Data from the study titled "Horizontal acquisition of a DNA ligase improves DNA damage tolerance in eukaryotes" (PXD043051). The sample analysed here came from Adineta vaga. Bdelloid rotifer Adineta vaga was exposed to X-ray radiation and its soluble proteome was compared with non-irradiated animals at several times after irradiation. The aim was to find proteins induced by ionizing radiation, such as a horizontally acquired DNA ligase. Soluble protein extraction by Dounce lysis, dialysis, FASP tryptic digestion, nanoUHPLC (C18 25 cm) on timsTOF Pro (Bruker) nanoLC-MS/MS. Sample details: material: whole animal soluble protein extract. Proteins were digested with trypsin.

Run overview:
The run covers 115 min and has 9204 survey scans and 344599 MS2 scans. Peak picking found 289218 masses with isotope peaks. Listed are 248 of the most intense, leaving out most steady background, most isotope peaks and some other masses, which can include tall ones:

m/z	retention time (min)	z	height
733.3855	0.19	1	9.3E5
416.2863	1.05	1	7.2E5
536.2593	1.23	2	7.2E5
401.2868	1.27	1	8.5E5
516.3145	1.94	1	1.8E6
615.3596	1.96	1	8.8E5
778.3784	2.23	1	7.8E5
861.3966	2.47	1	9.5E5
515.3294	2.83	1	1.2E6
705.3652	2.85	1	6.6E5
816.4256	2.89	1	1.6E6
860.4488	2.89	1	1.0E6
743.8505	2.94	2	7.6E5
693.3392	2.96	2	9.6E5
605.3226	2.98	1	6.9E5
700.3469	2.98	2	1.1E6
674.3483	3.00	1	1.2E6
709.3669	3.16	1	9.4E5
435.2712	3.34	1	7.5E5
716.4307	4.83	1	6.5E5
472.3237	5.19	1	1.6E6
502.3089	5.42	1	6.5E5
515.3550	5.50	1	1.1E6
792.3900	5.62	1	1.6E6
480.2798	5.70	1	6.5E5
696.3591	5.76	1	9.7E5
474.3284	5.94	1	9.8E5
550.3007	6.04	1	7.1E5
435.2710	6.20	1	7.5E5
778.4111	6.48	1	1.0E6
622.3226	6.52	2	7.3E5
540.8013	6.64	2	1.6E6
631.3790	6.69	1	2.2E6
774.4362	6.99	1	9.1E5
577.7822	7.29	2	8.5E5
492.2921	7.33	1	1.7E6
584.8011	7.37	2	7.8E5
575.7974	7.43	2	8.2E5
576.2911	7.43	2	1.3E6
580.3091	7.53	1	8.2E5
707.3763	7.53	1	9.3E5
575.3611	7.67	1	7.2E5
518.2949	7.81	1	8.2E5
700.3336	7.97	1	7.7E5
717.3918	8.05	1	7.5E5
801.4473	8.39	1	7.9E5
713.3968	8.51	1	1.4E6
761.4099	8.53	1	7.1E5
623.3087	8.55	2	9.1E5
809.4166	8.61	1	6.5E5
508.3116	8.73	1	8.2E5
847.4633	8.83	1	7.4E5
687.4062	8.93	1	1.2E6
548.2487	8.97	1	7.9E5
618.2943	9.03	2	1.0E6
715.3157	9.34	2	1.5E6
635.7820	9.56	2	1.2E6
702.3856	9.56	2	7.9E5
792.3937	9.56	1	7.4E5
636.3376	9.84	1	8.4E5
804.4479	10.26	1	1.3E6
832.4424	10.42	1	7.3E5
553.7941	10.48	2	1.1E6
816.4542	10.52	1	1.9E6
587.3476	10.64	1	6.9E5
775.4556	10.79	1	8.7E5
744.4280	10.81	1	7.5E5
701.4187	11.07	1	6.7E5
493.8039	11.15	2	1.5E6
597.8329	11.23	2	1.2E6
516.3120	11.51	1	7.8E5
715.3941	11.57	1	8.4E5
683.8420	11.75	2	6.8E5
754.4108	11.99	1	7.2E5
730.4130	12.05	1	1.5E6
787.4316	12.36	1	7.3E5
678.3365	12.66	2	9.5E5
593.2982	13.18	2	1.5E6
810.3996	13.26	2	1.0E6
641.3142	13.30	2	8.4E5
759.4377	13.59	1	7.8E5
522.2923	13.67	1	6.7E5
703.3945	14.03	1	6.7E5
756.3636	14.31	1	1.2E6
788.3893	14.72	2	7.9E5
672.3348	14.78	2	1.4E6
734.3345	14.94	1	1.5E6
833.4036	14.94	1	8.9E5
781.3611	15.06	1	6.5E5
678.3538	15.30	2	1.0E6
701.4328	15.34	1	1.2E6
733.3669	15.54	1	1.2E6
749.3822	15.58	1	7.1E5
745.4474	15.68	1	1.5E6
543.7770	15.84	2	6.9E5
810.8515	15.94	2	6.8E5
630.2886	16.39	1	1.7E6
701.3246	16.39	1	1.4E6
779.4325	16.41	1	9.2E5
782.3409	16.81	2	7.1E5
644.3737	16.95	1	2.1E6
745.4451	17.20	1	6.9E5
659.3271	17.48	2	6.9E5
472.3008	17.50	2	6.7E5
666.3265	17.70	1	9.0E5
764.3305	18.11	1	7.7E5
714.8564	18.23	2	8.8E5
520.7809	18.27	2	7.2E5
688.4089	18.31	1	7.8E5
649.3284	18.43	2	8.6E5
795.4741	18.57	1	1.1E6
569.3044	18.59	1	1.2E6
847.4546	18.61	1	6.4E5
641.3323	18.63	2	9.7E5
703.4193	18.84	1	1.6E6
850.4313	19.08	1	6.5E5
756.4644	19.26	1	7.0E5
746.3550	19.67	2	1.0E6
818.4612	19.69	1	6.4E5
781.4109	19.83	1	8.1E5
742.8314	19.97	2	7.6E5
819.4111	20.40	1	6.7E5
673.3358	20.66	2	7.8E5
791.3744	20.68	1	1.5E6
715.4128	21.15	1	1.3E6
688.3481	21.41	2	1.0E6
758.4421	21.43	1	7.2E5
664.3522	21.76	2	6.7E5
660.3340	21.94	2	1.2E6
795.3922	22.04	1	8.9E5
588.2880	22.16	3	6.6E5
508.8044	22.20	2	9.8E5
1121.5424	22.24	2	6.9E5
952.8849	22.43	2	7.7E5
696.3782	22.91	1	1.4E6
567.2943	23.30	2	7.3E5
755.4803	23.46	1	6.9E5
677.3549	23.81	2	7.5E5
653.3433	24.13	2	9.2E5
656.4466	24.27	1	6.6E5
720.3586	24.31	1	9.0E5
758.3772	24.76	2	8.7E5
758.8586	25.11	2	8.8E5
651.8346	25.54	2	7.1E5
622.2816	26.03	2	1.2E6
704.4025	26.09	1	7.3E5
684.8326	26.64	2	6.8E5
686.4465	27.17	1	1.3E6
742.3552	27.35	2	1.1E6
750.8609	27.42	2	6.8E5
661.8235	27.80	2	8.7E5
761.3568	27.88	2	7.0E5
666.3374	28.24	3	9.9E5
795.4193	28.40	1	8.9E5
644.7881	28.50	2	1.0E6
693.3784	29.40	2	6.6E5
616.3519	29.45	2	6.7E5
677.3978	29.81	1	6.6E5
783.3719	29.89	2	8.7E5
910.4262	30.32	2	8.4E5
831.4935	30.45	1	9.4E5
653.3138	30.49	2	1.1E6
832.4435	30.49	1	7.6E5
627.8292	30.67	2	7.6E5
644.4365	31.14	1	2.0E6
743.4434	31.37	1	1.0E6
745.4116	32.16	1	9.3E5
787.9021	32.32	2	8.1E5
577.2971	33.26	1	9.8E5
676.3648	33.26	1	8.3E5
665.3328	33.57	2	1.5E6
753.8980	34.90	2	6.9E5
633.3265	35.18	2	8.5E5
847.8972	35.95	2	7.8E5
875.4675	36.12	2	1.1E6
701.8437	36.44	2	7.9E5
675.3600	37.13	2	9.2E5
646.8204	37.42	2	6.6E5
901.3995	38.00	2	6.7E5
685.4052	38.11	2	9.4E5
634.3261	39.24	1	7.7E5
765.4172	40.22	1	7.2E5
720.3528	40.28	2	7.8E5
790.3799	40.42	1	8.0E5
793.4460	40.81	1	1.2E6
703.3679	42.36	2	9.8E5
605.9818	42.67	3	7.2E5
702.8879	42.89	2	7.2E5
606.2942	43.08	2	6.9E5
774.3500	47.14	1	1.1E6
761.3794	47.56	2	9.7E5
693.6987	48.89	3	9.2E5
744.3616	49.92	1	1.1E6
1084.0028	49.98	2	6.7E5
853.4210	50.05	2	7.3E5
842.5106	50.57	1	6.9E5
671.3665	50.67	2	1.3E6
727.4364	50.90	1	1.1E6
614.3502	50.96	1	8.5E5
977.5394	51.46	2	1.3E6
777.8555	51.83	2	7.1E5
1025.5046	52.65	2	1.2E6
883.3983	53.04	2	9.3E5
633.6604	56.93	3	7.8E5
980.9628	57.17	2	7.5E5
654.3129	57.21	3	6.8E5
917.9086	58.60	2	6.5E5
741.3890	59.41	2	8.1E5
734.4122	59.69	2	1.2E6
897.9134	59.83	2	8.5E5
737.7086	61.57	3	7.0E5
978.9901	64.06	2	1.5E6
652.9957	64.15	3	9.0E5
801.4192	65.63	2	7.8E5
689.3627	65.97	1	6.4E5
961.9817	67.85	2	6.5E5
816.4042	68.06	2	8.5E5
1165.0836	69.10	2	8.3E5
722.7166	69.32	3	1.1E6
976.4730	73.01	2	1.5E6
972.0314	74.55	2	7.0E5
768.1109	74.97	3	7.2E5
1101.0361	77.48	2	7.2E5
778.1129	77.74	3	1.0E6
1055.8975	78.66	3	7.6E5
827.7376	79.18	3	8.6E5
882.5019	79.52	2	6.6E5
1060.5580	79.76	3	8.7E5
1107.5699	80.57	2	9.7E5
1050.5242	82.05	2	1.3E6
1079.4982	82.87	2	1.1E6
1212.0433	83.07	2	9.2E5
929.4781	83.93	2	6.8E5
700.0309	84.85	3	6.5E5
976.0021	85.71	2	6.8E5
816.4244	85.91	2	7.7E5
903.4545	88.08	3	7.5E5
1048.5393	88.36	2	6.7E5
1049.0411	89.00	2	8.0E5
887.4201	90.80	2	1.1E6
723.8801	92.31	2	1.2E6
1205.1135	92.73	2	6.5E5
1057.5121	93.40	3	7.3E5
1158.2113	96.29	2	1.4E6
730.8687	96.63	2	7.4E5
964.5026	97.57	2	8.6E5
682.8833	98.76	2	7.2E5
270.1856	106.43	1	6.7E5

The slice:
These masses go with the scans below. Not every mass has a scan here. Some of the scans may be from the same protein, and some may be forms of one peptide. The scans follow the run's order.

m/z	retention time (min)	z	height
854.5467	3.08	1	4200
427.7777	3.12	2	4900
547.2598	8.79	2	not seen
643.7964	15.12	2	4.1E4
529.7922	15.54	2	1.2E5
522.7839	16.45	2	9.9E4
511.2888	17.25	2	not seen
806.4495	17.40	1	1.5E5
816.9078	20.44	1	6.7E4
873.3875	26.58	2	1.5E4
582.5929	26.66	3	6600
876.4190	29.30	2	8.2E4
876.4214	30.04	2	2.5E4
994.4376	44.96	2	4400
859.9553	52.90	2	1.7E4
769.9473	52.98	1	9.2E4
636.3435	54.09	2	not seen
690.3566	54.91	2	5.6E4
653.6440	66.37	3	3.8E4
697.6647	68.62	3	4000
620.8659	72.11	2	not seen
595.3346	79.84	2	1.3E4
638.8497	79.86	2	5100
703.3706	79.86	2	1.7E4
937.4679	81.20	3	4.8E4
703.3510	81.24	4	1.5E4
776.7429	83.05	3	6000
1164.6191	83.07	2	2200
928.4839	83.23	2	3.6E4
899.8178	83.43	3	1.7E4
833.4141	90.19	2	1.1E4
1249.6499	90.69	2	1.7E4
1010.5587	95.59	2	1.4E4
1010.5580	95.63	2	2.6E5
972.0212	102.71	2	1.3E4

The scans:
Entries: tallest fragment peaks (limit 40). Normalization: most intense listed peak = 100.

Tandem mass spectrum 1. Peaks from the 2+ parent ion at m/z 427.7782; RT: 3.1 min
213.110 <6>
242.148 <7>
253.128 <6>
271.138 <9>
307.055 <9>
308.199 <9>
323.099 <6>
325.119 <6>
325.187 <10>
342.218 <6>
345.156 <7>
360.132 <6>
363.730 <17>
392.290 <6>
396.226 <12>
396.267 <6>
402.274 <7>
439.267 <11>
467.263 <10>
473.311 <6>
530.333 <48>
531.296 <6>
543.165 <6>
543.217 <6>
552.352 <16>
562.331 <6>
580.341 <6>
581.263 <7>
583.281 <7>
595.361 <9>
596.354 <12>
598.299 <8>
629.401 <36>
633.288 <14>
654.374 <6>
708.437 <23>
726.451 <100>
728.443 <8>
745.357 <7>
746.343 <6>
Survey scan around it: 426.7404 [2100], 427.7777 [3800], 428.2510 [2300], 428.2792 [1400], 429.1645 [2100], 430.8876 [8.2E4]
Labelled peaks: 308.20 [b3-NH3]; 325.19 [int(PVGA)]; 363.73 [y8^2]; 396.23 [int(PVGAA)]; 402.27 [y4]; 467.26 [int(PVGAAA)]; 473.31 [y5]; 530.33 [y6]; 595.36 [b7]; 629.40 [y7]; 708.44 [b8]; 726.45 [y8]
Putative peptide: KPVGAAALK [0.99]

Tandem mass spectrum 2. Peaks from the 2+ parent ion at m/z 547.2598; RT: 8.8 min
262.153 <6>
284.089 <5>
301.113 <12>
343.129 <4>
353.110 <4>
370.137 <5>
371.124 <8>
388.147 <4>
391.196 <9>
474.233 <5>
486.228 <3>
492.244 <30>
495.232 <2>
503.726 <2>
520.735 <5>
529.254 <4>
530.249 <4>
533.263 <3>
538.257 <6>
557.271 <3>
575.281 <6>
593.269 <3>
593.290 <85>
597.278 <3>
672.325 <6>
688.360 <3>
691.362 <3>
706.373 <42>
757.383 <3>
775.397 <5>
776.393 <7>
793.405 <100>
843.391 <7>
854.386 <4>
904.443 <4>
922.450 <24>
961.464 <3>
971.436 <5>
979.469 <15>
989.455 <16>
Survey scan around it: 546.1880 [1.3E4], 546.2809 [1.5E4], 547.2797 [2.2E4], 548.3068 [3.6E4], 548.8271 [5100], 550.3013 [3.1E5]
Labelled peaks: 262.15 [y2]; 284.09 [b3-NH3]; 301.11 [b3]; 370.14 [b4-H2O]; 371.12 [b4-NH3]; 388.15 [b4]; 391.20 [y3]; 474.23 [y4-H2O]; 492.24 [y4]; 538.26 [p-H2O^2]; 575.28 [y5-H2O]; 593.29 [y5]; 688.36 [y6-H2O]; 706.37 [y6]; 775.40 [y7-H2O]; 793.41 [y7]; 904.44 [y8-H2O]; 922.45 [y8]; 961.46 [y9-H2O]; 979.47 [y9]
Putative peptide: NGESLTTESR [0.99]

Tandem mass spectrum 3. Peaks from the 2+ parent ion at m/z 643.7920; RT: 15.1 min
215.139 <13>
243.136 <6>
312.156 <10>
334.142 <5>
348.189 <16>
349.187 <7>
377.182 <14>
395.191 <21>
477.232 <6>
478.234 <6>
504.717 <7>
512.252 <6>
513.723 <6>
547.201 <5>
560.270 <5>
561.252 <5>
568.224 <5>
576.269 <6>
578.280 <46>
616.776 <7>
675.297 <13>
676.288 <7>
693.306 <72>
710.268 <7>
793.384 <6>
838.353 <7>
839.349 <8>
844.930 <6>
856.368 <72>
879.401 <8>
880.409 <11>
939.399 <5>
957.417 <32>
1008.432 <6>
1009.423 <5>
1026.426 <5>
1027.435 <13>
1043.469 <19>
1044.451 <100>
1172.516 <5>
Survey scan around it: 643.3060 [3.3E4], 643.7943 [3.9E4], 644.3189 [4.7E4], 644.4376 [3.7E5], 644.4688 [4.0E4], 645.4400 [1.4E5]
Labelled peaks: 215.14 [a2]; 243.14 [b2]; 312.16 [b3-H2O]; 348.19 [y3]; 477.23 [y4]; 513.72 [y9-H2O^2]; 560.27 [y5-H2O]; 561.25 [y5-NH3]; 576.27 [b5-H2O]; 578.28 [y5]; 675.30 [y6-H2O]; 693.31 [y6]; 838.35 [y7-H2O]; 839.35 [y7-NH3]; 856.37 [y7]; 939.40 [b8]; 957.42 [y8]; 1044.45 [y9]
Putative peptide: EISTYDTENSK [0.99]

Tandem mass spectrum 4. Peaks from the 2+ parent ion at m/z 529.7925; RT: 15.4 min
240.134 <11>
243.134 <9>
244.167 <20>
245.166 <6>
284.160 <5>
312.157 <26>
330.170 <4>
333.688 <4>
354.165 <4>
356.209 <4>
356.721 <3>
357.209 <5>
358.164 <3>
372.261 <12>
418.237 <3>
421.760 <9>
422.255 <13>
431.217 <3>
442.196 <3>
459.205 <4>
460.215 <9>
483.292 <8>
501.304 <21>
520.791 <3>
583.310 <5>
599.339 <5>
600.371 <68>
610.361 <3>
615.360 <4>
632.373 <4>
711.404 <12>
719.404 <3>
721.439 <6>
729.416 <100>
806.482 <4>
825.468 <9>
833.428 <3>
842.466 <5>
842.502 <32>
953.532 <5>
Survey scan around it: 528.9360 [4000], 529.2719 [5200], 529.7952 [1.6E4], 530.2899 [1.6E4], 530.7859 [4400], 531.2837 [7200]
Labelled peaks: nothing assigned
Putative peptide: unidentified

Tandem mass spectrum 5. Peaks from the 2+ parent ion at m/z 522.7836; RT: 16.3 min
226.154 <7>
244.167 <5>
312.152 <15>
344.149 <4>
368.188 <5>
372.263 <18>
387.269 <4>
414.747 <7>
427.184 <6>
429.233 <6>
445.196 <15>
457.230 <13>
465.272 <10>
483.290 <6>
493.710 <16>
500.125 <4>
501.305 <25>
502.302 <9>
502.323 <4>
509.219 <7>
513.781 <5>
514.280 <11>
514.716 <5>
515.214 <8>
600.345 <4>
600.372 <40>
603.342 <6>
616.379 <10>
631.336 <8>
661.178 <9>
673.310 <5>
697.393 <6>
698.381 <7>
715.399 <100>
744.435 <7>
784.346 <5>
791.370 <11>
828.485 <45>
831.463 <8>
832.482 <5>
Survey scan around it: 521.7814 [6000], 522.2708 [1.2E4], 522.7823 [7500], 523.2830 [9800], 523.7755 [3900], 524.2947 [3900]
Labelled peaks: 226.15 [y2-H2O]; 244.17 [y2]; 312.15 [b3-H2O]; 344.15 [int(DVE)]; 372.26 [y3]; 414.75 [y7^2]; 427.18 [b4-H2O]; 429.23 [int(TLDV)]; 445.20 [b4]; 457.23 [int(LDVE)]; 465.27 [y8^2]; 483.29 [y4-H2O]; 501.31 [y4]; 513.78 [p-H2O^2]; 600.37 [y5]; 673.31 [b6]; 697.39 [y6-H2O]; 698.38 [y6-NH3]; 715.40 [y6]; 828.49 [y7]
Putative peptide: DTLDVEKPK [0.99]

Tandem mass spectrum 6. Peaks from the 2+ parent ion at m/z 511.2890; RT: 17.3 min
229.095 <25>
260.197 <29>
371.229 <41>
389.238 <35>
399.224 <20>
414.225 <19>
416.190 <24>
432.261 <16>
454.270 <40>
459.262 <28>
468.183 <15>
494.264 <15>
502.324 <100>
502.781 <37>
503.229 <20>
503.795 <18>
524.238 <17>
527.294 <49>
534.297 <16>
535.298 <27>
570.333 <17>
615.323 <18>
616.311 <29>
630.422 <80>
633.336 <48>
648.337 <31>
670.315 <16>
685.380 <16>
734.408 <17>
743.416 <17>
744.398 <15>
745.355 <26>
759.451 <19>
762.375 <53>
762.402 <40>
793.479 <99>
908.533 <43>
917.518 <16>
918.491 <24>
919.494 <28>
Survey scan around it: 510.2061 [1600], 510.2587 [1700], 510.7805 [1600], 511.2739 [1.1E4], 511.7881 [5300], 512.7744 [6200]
Labelled peaks: 229.10 [b2]; 260.20 [y2]; 371.23 [y3-H2O]; 389.24 [y3]; 454.27 [y7^2]; 502.32 [y4]; 502.78 [p-NH3^2]; 503.23 [b4-NH3]; 534.30 [int(YKLE)]; 615.32 [b5-H2O]; 616.31 [b5-NH3]; 630.42 [y5]; 633.34 [b5]; 745.36 [b6-NH3]; 762.38 [b6]; 793.48 [y6]
Putative peptide: NNYKLEIK [0.99]

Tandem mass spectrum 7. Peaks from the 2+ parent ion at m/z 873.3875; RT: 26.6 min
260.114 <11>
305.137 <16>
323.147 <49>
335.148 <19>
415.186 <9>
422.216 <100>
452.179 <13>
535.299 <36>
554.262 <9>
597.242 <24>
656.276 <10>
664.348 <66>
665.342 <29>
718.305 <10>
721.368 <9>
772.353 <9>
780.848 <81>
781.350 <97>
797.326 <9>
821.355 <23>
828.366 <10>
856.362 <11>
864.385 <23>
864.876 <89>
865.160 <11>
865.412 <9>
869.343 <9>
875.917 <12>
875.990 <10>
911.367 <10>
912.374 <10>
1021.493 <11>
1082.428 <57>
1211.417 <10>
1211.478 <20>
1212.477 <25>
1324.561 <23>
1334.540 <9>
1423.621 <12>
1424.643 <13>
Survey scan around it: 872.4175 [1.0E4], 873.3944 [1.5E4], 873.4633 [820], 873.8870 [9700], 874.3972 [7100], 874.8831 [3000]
Labelled peaks: 305.14 [b3-H2O]; 323.15 [b3]; 335.15 [y2]; 422.22 [b4]; 535.30 [b5]; 597.24 [y4]; 664.35 [b6]; 721.37 [b7]; 780.85 [y13^2]; 781.35 [y13^2 M+1]; 797.33 [y6]; 864.39 [p-H2O^2]; 864.88 [p-NH3^2]; 911.37 [y7]; 912.37 [y7 M+1]; 1082.43 [y9]; 1211.48 [y10]; 1212.48 [y10 M+1]; 1324.56 [y11]; 1423.62 [y12]
Putative peptide: NAHVLEGNNAEFDC[Carbamidomethyl]R [0.99]

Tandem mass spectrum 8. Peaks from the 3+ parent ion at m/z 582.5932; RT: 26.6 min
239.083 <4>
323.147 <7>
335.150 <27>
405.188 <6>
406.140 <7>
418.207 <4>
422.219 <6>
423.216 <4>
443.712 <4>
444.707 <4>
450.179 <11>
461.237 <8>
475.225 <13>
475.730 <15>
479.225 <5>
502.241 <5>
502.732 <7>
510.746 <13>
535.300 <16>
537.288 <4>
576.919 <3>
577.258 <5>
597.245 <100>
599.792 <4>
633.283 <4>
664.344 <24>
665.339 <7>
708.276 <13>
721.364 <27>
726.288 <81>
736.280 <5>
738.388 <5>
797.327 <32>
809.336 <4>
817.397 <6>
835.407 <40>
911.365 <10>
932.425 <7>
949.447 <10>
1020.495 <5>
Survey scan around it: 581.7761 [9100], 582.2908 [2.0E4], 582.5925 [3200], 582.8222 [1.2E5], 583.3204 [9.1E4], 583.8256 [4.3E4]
The same neutral mass as scan 7, at another charge and at about the same time. The peaks in common include scan 7's b4, b5, b6, b7, y2, y4, y6 and y7.
Labelled peaks: 323.15 [b3]; 335.15 [y2]; 405.19 [b4-NH3]; 418.21 [b8^2]; 422.22 [b4]; 450.18 [y3]; 475.23 [b9^2]; 475.73 [b9^2 M+1]; 510.75 [b10^2]; 535.30 [b5]; 576.92 [p-NH3^3]; 577.26 [p-NH3^3 M+1]; 597.25 [y4]; 664.34 [b6]; 708.28 [y5-H2O]; 721.36 [b7]; 726.29 [y5]; 797.33 [y6]; 817.40 [b8-H2O]; 835.41 [b8]; 911.37 [y7]; 932.43 [b9-NH3]; 949.45 [b9]; 1020.50 [b10]
Putative peptide: NAHVLEGNNAEFDC[Carbamidomethyl]R [0.99]

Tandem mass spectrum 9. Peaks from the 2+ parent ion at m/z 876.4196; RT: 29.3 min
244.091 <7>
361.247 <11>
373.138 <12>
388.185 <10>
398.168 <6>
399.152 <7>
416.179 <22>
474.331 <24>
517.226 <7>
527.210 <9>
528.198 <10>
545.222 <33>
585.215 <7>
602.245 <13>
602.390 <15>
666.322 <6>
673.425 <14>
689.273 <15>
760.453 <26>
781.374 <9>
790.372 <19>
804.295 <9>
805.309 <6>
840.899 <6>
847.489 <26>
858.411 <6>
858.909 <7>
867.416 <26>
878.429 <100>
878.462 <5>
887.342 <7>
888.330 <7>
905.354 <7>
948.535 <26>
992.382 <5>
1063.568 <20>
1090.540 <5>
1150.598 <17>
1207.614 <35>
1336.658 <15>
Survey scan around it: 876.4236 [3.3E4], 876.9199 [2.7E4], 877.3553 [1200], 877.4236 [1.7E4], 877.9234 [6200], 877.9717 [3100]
Labelled peaks: nothing assigned
Putative peptide: no peptide assigned

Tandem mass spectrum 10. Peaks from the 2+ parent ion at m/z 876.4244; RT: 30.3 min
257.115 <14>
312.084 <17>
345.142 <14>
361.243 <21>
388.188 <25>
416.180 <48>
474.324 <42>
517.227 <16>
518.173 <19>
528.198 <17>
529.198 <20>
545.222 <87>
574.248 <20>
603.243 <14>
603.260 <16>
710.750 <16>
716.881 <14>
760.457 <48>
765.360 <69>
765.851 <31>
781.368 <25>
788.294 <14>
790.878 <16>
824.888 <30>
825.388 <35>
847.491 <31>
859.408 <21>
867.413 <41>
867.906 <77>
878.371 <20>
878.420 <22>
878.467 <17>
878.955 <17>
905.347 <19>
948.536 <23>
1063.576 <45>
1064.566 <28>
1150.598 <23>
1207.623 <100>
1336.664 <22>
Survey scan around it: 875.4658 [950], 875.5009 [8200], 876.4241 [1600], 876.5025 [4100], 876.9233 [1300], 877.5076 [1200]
Labelled peaks: nothing assigned
Putative peptide: no reliable match

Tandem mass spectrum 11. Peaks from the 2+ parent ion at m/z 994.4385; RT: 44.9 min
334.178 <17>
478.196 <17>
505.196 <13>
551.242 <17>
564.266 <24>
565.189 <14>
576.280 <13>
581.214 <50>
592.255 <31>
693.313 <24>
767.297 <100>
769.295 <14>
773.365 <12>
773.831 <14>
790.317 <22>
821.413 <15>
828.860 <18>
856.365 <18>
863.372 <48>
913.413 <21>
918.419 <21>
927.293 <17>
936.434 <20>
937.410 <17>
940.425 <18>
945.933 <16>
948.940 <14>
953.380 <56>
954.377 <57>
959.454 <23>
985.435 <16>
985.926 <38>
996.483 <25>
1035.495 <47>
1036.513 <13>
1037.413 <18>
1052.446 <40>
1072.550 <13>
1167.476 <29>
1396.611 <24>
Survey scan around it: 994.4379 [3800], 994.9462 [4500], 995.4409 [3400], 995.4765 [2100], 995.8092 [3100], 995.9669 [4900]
Labelled peaks: 334.18 [b3]; 564.27 [a5]; 581.21 [y4]; 592.26 [b5]; 693.31 [b6]; 767.30 [y5]; 821.41 [b7]; 863.37 [y13^2]; 918.42 [b8-H2O]; 936.43 [b8]; 953.38 [y6]; 954.38 [y6 M+1]; 985.44 [p-H2O^2]; 985.93 [p-NH3^2]; 1035.50 [b9]; 1052.45 [y7]; 1167.48 [y8]; 1396.61 [y10]
Putative peptide: YVAEETKDVWWC[Carbamidomethyl]NC[Carbamidomethyl]K [0.99]

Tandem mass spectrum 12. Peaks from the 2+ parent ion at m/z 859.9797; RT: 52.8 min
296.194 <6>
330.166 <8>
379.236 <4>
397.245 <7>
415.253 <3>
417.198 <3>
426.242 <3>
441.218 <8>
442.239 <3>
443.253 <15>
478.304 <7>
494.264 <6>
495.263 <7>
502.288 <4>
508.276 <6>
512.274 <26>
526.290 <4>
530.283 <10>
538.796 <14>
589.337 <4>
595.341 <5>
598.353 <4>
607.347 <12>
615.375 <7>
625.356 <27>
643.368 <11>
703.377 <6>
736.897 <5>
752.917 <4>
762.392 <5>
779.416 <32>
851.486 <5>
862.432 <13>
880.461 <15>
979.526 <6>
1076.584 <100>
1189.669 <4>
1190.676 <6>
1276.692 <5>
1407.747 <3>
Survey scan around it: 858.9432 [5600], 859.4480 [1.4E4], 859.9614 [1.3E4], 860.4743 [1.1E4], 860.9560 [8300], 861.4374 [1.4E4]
Labelled peaks: 296.19 [b3-H2O]; 330.17 [int(TVE)]; 397.25 [int(SLPV)]; 415.25 [a4]; 417.20 [int(TVES)]; 441.22 [y3]; 443.25 [b4]; 502.29 [a5]; 512.27 [b5-H2O]; 530.28 [b5]; 538.80 [y9^2]; 595.34 [y10^2]; 615.38 [a6]; 625.36 [b6-H2O]; 643.37 [b6]; 703.38 [y12^2]; 752.92 [y13^2]; 762.39 [y6-NH3]; 779.42 [y6]; 880.46 [y7]; 979.53 [y8]; 1076.58 [y9]; 1189.67 [y10]; 1190.68 [y10 M+1]; 1276.69 [y11]
Putative peptide: LTVESLPVTPQIEHR [0.99]

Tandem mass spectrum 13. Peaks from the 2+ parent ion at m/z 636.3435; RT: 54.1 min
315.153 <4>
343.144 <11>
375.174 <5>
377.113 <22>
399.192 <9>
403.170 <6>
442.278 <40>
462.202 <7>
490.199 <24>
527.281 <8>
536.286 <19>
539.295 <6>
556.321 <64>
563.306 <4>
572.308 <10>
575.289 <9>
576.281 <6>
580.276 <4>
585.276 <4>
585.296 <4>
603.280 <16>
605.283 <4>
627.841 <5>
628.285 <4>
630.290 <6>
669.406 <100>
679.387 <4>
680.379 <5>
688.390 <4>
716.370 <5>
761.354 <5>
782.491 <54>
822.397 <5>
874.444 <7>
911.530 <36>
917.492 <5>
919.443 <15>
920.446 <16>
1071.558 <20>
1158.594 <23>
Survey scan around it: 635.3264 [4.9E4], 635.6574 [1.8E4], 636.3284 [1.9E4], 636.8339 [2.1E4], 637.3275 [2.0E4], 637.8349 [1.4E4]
Labelled peaks: nothing assigned
Putative peptide: unknown

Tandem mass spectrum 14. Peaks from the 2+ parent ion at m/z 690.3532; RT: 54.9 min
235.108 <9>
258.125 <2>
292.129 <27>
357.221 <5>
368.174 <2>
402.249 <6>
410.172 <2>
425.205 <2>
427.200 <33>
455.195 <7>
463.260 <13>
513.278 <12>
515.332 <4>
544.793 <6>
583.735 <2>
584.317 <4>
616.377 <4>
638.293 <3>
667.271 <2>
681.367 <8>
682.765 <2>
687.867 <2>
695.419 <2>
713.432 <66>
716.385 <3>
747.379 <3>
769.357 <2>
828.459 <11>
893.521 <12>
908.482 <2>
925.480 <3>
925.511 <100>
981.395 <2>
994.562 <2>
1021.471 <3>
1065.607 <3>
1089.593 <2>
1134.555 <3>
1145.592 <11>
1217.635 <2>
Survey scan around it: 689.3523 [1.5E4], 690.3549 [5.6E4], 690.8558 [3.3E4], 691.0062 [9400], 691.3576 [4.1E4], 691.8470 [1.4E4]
Labelled peaks: 235.11 [b2]; 292.13 [b3]; 357.22 [y7^2]; 402.25 [y4]; 427.20 [a4]; 455.20 [b4]; 463.26 [y9^2]; 515.33 [y5]; 544.79 [y10^2]; 616.38 [y6]; 667.27 [b6]; 695.42 [y7-H2O]; 713.43 [y7]; 828.46 [y8]; 908.48 [y9-NH3]; 925.51 [y9]; 1145.59 [y11]
Putative peptide: YAGYPDPTIGLGR [0.99]

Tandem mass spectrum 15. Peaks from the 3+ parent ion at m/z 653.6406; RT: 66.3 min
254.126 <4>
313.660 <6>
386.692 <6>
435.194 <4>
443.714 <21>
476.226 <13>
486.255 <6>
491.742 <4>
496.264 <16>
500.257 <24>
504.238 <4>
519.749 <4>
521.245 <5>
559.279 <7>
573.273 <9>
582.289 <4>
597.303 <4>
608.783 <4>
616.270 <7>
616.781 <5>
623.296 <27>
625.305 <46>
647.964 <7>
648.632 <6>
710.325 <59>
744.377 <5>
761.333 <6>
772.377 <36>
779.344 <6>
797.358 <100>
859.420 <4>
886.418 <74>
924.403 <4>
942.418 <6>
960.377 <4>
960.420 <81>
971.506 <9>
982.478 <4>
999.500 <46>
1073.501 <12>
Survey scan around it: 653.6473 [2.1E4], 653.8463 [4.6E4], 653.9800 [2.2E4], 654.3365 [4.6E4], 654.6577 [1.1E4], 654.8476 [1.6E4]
Labelled peaks: 254.13 [b2-NH3]; 386.69 [b6^2]; 435.19 [b7-NH3^2]; 443.71 [b7^2]; 476.23 [y3]; 491.74 [b8-NH3^2]; 496.26 [b4]; 500.26 [b8^2]; 573.27 [b9-NH3^2]; 616.27 [int(PQEFN)]; 616.78 [b10-NH3^2]; 623.30 [y4]; 625.31 [b5]; 647.96 [p-NH3^3]; 710.33 [y5]; 744.38 [a6]; 772.38 [b6]; 779.34 [y6-H2O]; 797.36 [y6]; 886.42 [b7]; 942.42 [y7-H2O]; 960.42 [y7]; 971.51 [a8]; 982.48 [b8-NH3]; 999.50 [b8]; 1073.50 [y8]
Putative peptide: NRPQEFNIYSSFWDR [0.99]

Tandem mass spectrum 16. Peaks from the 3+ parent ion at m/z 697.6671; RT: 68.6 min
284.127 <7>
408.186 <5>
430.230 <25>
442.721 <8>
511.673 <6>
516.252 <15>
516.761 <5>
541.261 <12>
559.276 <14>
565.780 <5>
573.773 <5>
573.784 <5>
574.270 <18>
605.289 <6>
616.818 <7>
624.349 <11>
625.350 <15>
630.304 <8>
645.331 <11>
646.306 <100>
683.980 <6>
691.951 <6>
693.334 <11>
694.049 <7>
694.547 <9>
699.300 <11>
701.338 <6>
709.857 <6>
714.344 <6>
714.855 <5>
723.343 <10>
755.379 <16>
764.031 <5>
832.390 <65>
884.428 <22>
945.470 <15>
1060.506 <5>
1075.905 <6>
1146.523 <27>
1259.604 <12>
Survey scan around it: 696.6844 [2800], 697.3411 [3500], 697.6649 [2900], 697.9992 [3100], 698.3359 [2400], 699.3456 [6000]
Labelled peaks: 284.13 [int(PDA)]; 408.19 [y7-NH3^2]; 430.23 [y4]; 442.72 [b7^2]; 516.25 [b8^2]; 541.26 [y5-H2O]; 559.28 [y5]; 573.77 [b9^2]; 624.35 [b5]; 630.30 [b10^2]; 646.31 [y6]; 714.34 [b11-H2O^2]; 723.34 [b11^2]; 755.38 [b6]; 832.39 [y7]; 884.43 [b7]; 945.47 [y8]; 1060.51 [y9]; 1146.52 [b9]; 1259.60 [b10]
Putative peptide: RPIQEMEFDLWSEPDAK [0.99]

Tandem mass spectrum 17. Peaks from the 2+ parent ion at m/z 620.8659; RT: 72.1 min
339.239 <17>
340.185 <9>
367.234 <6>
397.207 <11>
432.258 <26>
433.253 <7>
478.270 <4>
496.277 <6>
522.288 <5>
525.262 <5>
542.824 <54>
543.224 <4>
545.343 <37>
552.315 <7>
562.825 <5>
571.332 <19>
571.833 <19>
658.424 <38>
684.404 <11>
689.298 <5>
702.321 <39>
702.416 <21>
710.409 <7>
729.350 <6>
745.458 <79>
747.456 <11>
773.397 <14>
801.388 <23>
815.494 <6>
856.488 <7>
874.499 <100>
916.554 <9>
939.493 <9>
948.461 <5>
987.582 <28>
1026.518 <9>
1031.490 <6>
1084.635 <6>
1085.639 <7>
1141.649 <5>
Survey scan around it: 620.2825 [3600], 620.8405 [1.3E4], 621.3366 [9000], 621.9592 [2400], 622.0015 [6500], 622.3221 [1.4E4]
Labelled peaks: nothing assigned
Putative peptide: no reliable match

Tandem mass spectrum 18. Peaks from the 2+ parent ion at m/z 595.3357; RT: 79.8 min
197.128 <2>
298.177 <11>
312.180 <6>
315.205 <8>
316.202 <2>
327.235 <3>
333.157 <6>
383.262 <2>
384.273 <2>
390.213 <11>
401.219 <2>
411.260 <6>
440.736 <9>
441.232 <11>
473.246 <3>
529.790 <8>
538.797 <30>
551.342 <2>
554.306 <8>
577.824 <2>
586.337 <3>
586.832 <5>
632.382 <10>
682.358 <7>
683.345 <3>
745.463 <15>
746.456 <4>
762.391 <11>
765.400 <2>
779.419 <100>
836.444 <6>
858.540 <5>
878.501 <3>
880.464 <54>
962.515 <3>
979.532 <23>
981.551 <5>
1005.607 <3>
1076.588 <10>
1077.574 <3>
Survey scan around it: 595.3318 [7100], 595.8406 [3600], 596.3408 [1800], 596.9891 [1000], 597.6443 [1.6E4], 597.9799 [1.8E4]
Compared with scan 12, the neutral mass is about 529.29 Da lighter. Shared peaks include scan 12's y6, y7, y8, y9 and y9^2.
Labelled peaks: 197.13 [int(PV)]; 298.18 [int(PVT)]; 312.18 [y2]; 390.21 [y6^2]; 411.26 [b4]; 440.74 [y7^2]; 529.79 [y9-H2O^2]; 538.80 [y9^2]; 554.31 [y4]; 586.34 [p-H2O^2]; 586.83 [p-NH3^2]; 682.36 [y5]; 762.39 [y6-NH3]; 779.42 [y6]; 878.50 [b8]; 880.46 [y7]; 962.52 [y8-NH3]; 979.53 [y8]; 1076.59 [y9]
Putative peptide: LPVTPQIEHR [0.99]

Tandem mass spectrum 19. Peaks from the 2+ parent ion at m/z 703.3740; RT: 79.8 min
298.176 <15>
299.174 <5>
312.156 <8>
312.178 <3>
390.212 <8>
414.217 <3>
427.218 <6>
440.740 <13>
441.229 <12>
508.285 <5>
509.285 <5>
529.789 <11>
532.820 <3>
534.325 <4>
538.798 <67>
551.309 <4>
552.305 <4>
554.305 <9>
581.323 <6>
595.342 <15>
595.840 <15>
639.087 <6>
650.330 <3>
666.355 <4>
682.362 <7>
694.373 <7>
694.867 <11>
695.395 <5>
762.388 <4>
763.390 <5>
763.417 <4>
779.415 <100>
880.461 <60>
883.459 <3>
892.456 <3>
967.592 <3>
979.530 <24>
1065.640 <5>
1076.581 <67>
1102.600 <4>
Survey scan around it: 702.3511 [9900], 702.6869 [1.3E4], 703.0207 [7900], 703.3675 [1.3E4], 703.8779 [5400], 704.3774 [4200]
Against scan 18, the neutral mass is about 216.08 Da heavier. The two peak together, so the shorter may have broken off the longer in the ion source. Shared peaks include that scan's y5, y6, y6^2, y7, y7^2, y8, y9 and y9^2.
Labelled peaks: 298.18 [int(SLP)]; 312.16 [b3-H2O]; 312.18 [y2]; 390.21 [y6^2]; 427.22 [b4]; 440.74 [y7^2]; 508.29 [b5-H2O]; 529.79 [y9-H2O^2]; 538.80 [y9^2]; 554.31 [y4]; 595.34 [y10^2]; 595.84 [y10^2 M+1]; 682.36 [y5]; 694.37 [p-H2O^2]; 694.87 [p-NH3^2]; 762.39 [y6-NH3]; 779.42 [y6]; 880.46 [y7]; 979.53 [y8]; 1076.58 [y9]
Putative peptide: ESLPVTPQIEHR [0.99]

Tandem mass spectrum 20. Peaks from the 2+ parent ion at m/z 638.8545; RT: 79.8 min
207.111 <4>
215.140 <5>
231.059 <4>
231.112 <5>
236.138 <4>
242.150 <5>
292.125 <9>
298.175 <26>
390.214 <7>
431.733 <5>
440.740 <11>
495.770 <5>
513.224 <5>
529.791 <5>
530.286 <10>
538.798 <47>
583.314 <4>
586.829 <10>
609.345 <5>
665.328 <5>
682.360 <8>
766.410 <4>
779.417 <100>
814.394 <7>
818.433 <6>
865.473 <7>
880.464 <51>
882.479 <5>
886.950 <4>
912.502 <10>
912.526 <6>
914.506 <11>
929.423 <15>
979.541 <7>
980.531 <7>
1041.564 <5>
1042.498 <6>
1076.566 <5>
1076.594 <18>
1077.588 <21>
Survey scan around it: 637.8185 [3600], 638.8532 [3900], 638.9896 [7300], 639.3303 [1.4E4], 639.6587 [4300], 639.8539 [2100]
Against scan 18, the neutral mass is about 87.04 Da heavier. The two peak together, so the shorter may have broken off the longer in the ion source. The peaks in common include that scan's y5, y6, y6^2, y7, y7^2, y8, y9 and y9^2.
Labelled peaks: 242.15 [int(QI)]; 298.18 [b3]; 390.21 [y6^2]; 431.73 [y7-H2O^2]; 440.74 [y7^2]; 529.79 [y9-H2O^2]; 530.29 [y9-NH3^2]; 538.80 [y9^2]; 586.83 [y10-NH3^2]; 665.33 [y5-NH3]; 682.36 [y5]; 779.42 [y6]; 880.46 [y7]; 979.54 [y8]; 1076.59 [y9]
Putative peptide: SLPVTPQIEHR [0.99]

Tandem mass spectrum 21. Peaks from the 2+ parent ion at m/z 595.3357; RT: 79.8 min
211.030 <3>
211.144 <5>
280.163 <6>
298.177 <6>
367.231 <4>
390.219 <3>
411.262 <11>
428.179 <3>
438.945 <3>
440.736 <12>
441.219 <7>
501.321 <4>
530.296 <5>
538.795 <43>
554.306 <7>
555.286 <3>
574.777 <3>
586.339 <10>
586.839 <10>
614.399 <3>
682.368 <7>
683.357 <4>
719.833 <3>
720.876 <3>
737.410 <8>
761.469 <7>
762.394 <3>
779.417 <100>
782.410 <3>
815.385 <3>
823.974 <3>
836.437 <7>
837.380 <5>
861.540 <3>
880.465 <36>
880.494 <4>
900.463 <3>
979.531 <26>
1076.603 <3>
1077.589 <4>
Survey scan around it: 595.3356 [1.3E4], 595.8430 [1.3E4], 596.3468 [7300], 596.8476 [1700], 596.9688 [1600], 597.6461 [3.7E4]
Same precursor as scan 18 and at about the same time. Recurring here: that scan's y5, y6, y6^2, y7, y7^2, y8, y9 and y9^2.
Labelled peaks: 211.14 [b2]; 298.18 [int(PVT)]; 390.22 [y6^2]; 411.26 [b4]; 440.74 [y7^2]; 441.22 [y3]; 538.80 [y9^2]; 554.31 [y4]; 586.34 [p-H2O^2]; 586.84 [p-H2O^2 M+1]; 682.37 [y5]; 762.39 [y6-NH3]; 779.42 [y6]; 880.47 [y7]; 979.53 [y8]; 1076.60 [y9]
Putative peptide: LPVTPQIEHR [0.99]

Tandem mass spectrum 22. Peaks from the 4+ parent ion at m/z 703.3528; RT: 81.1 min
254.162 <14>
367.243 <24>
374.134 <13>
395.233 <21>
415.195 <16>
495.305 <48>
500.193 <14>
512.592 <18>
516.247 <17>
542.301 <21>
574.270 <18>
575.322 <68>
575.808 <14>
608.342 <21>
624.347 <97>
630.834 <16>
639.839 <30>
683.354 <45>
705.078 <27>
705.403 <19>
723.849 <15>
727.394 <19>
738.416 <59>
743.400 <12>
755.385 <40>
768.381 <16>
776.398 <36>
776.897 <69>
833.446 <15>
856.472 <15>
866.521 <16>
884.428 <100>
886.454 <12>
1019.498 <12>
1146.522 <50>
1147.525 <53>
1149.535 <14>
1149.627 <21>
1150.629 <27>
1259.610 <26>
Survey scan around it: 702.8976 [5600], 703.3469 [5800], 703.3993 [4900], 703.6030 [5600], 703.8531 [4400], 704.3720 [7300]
Compared with scan 16, this peptide measures about 719.40 Da heavier. The peaks in common include scan 16's b5, b6, b7, b8^2, b9 and b10. Shifted by that mass: that scan's y4 to 1149.63 (y10 here).
Labelled peaks: 254.16 [b2]; 367.24 [b3]; 395.23 [y3]; 415.20 [int(DLW)]; 495.31 [b4]; 516.25 [b8^2]; 542.30 [y4]; 575.32 [y10^2]; 608.34 [int(PDAKPV)]; 624.35 [b5]; 630.83 [y11-H2O^2]; 639.84 [y11^2]; 683.35 [y12^2]; 727.39 [a6]; 738.42 [y6]; 755.39 [b6]; 776.40 [y13^2]; 866.52 [y7]; 884.43 [b7]; 1019.50 [y17-H2O^2]; 1146.52 [b9]; 1147.53 [b9 M+1]; 1149.54 [y19-H2O^2]; 1149.63 [y10]; 1150.63 [y10 M+1]; 1259.61 [b10]
Putative peptide: RPIQEMEFDLWSEPDAKPVFTFK [0.99]

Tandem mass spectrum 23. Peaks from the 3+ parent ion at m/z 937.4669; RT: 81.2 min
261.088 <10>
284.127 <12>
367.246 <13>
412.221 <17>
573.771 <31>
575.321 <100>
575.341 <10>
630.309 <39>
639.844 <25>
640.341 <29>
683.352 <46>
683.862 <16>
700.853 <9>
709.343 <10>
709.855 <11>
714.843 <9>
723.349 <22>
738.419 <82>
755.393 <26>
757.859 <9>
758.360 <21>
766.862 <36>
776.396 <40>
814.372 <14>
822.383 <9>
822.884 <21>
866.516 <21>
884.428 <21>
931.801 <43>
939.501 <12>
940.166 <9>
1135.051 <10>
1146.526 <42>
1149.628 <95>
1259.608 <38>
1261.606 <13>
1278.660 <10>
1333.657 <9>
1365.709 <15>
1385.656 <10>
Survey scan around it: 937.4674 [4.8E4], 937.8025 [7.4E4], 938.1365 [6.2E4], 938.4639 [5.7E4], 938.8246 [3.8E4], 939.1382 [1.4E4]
Same neutral mass as scan 22, at another charge and at about the same time. Recurring here: that scan's b10, y6, y7, y10, y10^2, y11^2, y12^2 and y13^2.
Labelled peaks: 367.25 [b3]; 412.22 [int(PDAK)]; 573.77 [b9^2]; 575.32 [y10^2]; 630.31 [b10^2]; 639.84 [y11^2]; 640.34 [y11^2 M+1]; 683.35 [y12^2]; 714.84 [b11-NH3^2]; 723.35 [b11^2]; 738.42 [y6]; 755.39 [b6]; 757.86 [b12-H2O^2]; 758.36 [b12-NH3^2]; 766.86 [b12^2]; 776.40 [y13^2]; 822.38 [b13-H2O^2]; 866.52 [y7]; 884.43 [b7]; 931.80 [p-NH3^3]; 1135.05 [b19^2]; 1146.53 [b9]; 1149.63 [y10]; 1259.61 [b10]; 1278.66 [y11]; 1365.71 [y12]
Putative peptide: RPIQEMEFDLWSEPDAKPVFTFK [0.99]

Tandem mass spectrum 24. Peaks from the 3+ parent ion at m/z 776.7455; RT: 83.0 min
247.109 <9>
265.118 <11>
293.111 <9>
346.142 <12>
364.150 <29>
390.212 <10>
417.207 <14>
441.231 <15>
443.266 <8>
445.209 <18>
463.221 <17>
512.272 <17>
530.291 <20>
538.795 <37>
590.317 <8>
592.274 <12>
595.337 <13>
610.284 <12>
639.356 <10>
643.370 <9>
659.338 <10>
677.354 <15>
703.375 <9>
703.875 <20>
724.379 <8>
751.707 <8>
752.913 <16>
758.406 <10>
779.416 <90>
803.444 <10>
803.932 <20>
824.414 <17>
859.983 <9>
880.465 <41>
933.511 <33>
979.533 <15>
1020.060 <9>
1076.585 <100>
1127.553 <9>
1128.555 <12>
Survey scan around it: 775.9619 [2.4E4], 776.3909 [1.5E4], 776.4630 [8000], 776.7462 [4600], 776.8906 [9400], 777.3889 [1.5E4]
Relative to scan 12, this peptide measures about 609.27 Da heavier. The peaks in common include scan 12's y6, y7, y8, y9, y9^2, y10^2, y12^2 and y13^2.
Labelled peaks: 265.12 [a2]; 293.11 [b2]; 346.14 [b3-H2O]; 364.15 [b3]; 390.21 [y6^2]; 445.21 [b4-H2O]; 463.22 [b4]; 538.80 [y9^2]; 592.27 [b5-H2O]; 595.34 [y10^2]; 610.28 [b5]; 703.38 [y12^2]; 752.91 [y13^2]; 779.42 [y6]; 824.41 [b7]; 859.98 [y15^2]; 880.47 [y7]; 933.51 [y16^2]; 979.53 [y8]; 1076.59 [y9]
Putative peptide: EYAVFLTVESLPVTPQIEHR [0.99]

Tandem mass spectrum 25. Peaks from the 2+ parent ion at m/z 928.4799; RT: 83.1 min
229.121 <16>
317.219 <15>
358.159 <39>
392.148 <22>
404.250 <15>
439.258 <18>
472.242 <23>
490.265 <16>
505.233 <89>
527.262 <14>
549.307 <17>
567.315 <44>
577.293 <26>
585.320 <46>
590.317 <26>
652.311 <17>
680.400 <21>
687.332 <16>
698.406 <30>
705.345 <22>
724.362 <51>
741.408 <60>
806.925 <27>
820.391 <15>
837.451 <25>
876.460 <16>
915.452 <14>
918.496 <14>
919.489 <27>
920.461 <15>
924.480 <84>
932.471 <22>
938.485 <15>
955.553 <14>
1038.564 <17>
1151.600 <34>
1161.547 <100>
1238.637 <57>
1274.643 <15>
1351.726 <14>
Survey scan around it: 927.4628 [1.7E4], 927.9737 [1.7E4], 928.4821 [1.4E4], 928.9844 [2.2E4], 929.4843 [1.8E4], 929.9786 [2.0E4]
Labelled peaks: 229.12 [b2]; 358.16 [b3]; 392.15 [int(DEF)]; 472.24 [y4-H2O]; 490.27 [y4]; 505.23 [b4]; 577.29 [y5]; 687.33 [b6-H2O]; 705.35 [b6]; 724.36 [y6]; 837.45 [y7]; 915.45 [b8-NH3]; 924.48 [y8]; 932.47 [b8]; 1151.60 [y10]; 1238.64 [y11]; 1351.73 [y12]
Putative peptide: LDEFISNLSIFSQTNK [0.99]

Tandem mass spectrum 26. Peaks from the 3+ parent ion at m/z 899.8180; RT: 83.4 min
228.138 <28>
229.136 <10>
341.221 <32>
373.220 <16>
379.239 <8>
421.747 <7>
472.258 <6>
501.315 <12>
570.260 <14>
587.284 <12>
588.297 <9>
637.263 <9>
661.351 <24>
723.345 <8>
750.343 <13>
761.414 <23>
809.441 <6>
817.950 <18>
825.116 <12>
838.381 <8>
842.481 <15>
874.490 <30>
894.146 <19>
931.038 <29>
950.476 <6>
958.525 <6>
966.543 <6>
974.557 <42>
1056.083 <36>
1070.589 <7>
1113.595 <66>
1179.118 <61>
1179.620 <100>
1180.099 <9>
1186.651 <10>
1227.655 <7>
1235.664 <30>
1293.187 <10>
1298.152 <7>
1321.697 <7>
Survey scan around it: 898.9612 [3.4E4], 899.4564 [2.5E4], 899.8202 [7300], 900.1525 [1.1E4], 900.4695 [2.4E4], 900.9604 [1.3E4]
Labelled peaks: nothing assigned
Putative peptide: none found

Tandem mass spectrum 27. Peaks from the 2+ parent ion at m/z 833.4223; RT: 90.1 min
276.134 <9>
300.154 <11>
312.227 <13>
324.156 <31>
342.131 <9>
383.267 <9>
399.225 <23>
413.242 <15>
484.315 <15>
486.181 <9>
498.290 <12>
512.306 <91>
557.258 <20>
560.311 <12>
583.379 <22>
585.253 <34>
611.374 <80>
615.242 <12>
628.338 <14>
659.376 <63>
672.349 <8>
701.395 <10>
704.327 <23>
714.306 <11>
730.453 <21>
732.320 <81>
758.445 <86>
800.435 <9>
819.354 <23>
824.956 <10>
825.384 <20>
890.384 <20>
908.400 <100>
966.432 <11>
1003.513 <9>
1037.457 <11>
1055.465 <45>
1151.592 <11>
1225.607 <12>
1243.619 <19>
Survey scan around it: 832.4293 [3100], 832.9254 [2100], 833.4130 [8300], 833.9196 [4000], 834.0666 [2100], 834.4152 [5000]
Labelled peaks: 300.15 [int(VAE)]; 312.23 [b3]; 324.16 [y3]; 342.13 [int(PED)]; 383.27 [b4]; 399.23 [int(VVAE)]; 484.32 [a5]; 486.18 [int(PEDSG)]; 512.31 [b5]; 583.38 [a6]; 585.25 [int(PEDSGV)]; 611.37 [b6]; 730.45 [a7]; 758.45 [b7]; 890.38 [y9-H2O]; 908.40 [y9]; 1037.46 [y10-H2O]; 1055.47 [y10]; 1225.61 [b12-H2O]; 1243.62 [b12]
Putative peptide: LVVAEVFPEDSGVFSA [0.90]

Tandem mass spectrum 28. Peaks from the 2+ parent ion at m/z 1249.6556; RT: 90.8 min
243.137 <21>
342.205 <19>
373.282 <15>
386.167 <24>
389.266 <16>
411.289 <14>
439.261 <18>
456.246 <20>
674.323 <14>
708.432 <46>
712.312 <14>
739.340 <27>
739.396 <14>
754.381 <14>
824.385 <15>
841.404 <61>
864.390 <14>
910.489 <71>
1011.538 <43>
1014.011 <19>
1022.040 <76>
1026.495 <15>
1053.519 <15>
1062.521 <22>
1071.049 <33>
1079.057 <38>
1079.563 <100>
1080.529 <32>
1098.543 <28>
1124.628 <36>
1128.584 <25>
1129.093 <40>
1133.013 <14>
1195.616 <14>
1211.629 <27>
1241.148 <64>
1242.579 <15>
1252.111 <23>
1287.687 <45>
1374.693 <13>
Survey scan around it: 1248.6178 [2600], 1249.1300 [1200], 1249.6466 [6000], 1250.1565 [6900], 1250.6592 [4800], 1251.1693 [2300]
Labelled peaks: 243.14 [b2]; 342.21 [b3]; 373.28 [y3]; 386.17 [int(PSNS)]; 456.25 [b4]; 708.43 [y6]; 754.38 [b7]; 824.39 [b8-NH3]; 841.40 [b8]; 910.49 [y8]; 1011.54 [y9]; 1022.04 [y19^2]; 1079.06 [y20^2]; 1080.53 [b11-H2O]; 1098.54 [b11]; 1124.63 [y10]; 1128.58 [y21^2]; 1129.09 [y21^2 M+1]; 1211.63 [b12]; 1241.15 [p-NH3^2]; 1287.69 [y11]; 1374.69 [b13]
Putative peptide: EIVNPSNSGSLLYLTSDSTFLIK [0.50] or EIVNPSNSGSLLYLTSDSTFIIK [0.50]
The I/L forms fit the peaks equally well.

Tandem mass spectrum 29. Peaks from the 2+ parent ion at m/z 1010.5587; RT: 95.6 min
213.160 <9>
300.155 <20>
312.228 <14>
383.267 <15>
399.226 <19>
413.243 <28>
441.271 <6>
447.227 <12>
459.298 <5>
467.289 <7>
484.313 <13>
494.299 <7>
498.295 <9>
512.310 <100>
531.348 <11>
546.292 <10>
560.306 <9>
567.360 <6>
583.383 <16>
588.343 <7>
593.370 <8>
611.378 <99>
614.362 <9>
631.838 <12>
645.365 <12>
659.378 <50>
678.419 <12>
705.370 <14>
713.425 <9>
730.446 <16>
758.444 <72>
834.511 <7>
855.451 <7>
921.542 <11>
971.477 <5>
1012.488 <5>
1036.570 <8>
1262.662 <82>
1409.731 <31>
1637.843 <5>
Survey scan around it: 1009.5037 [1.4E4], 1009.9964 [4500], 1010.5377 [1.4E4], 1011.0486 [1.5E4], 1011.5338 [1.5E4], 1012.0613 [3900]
Labelled peaks: nothing assigned
Putative peptide: unidentified

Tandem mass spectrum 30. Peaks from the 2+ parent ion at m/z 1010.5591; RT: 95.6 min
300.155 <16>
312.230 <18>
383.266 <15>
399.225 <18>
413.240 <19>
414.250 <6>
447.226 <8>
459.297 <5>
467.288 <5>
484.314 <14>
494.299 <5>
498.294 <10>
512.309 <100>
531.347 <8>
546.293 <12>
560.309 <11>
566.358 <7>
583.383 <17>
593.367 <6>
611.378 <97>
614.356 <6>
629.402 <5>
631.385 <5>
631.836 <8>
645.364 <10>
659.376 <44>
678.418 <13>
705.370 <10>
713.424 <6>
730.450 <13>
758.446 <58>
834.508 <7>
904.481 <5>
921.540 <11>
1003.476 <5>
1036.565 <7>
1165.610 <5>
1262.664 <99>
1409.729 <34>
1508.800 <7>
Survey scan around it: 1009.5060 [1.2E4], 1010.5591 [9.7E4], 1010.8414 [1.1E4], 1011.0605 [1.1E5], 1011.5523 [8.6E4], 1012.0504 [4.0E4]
Labelled peaks: nothing assigned
Putative peptide: unassigned

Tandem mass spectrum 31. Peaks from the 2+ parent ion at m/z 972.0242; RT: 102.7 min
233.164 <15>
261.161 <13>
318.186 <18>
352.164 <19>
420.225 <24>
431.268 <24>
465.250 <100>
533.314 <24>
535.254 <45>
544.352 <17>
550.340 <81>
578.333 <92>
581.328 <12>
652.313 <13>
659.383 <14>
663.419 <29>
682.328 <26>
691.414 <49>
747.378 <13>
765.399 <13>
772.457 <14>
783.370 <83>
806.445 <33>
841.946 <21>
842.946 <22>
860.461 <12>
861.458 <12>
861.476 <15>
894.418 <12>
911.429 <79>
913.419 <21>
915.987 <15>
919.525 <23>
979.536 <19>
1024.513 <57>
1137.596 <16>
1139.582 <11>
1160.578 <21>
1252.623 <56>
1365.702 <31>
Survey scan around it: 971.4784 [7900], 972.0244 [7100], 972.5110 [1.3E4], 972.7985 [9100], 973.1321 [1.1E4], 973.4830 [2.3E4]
Labelled peaks: 233.16 [a2]; 261.16 [b2]; 352.16 [int(FFG)]; 420.23 [y3]; 431.27 [int(FGII)]; 465.25 [b4]; 535.25 [y4]; 550.34 [a5]; 578.33 [b5]; 663.42 [a6]; 682.33 [y5]; 691.41 [b6]; 783.37 [y6]; 806.45 [b7]; 841.95 [y14^2]; 911.43 [y7]; 919.53 [b8]; 1024.51 [y8]; 1137.60 [y9]; 1252.62 [y10]; 1365.70 [y11]
Putative peptide: LFFGIIDLLQTFDIC[Carbamidomethyl]K [0.99]

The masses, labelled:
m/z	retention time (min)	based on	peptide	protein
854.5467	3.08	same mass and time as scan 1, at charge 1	KPVGAAALK	non-specific serine/threonine protein kinase (A0A813X2V2)
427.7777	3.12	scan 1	KPVGAAALK	non-specific serine/threonine protein kinase (A0A813X2V2)
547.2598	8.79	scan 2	NGESLTTESR	non-specific serine/threonine protein kinase (A0A813X2V2)
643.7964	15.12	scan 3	EISTYDTENSK	PIPK domain-containing protein (A0A813Z8R1)
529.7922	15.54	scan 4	no label	-
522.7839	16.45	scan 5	DTLDVEKPK	non-specific serine/threonine protein kinase (A0A813X2V2)
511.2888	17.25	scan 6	NNYKLEIK	non-specific serine/threonine protein kinase (A0A813X2V2)
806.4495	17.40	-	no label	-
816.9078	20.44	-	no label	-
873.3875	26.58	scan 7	NAHVLEGNNAEFDC[Carbamidomethyl]R	non-specific serine/threonine protein kinase (A0A813X2V2)
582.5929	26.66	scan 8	NAHVLEGNNAEFDC[Carbamidomethyl]R	non-specific serine/threonine protein kinase (A0A813X2V2)
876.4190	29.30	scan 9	no label	-
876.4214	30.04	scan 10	no label	-
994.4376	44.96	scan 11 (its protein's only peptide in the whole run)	YVAEETKDVWWC[Carbamidomethyl]NC[Carbamidomethyl]K	Iron-binding zinc finger CDGSH type domain-containing protein (A0A815LY03) (rests on one peptide)
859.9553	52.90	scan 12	LTVESLPVTPQIEHR	non-specific serine/threonine protein kinase (A0A813X2V2)
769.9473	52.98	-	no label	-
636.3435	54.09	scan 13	no label	-
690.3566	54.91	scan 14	YAGYPDPTIGLGR	non-specific serine/threonine protein kinase (A0A813X2V2)
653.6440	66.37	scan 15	NRPQEFNIYSSFWDR	non-specific serine/threonine protein kinase (A0A813X2V2)
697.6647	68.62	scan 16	RPIQEMEFDLWSEPDAK	non-specific serine/threonine protein kinase (A0A813X2V2)
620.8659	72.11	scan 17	no label	-
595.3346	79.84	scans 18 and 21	LPVTPQIEHR	non-specific serine/threonine protein kinase (A0A813X2V2)
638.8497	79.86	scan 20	SLPVTPQIEHR	non-specific serine/threonine protein kinase (A0A813X2V2)
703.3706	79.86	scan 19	ESLPVTPQIEHR	non-specific serine/threonine protein kinase (A0A813X2V2)
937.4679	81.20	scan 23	RPIQEMEFDLWSEPDAKPVFTFK	non-specific serine/threonine protein kinase (A0A813X2V2)
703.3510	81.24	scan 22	RPIQEMEFDLWSEPDAKPVFTFK	non-specific serine/threonine protein kinase (A0A813X2V2)
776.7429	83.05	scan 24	EYAVFLTVESLPVTPQIEHR	non-specific serine/threonine protein kinase (A0A813X2V2)
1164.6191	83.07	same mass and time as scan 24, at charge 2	EYAVFLTVESLPVTPQIEHR	non-specific serine/threonine protein kinase (A0A813X2V2)
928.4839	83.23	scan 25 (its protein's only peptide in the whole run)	LDEFISNLSIFSQTNK	Trafficking protein particle complex subunit (A0A815SJ10) (rests on one peptide)
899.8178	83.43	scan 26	no label	-
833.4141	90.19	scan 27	LVVAEVFPEDSGVFSA	non-specific serine/threonine protein kinase (A0A813X2V2)
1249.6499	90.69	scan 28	EIVNPSNSGSLLYLTSDSTFLIK (I or L uncertain)	PIPK domain-containing protein (A0A813Z8R1)
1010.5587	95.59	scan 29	no label	-
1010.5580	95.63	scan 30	no label	-
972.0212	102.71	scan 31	LFFGIIDLLQTFDIC[Carbamidomethyl]K	PIPK domain-containing protein (A0A813Z8R1)

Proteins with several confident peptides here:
- Scans 1, 2, 5, 6, 7, 8, 12, 14, 15, 16, 18, 19, 20, 21, 22, 23, 24 and 27: 15 peptides of non-specific serine/threonine protein kinase (EDS130_LOCUS7710, A0A813X2V2, Adineta ricciae). These scans cover residues 5067-5079, 5089-5103, 5116-5130, 5161-5168, 5190-5209, 5215-5237, 5377-5385, 5429-5438, 5610-5618 and 5749-5764 of its 6378 residues.
- Scans 3, 28 and 31: 3 peptides of PIPK domain-containing protein (EDS130_LOCUS3644, A0A813Z8R1, Adineta ricciae). These scans cover residues 136-158, 369-379 and 396-411 of its 494 residues.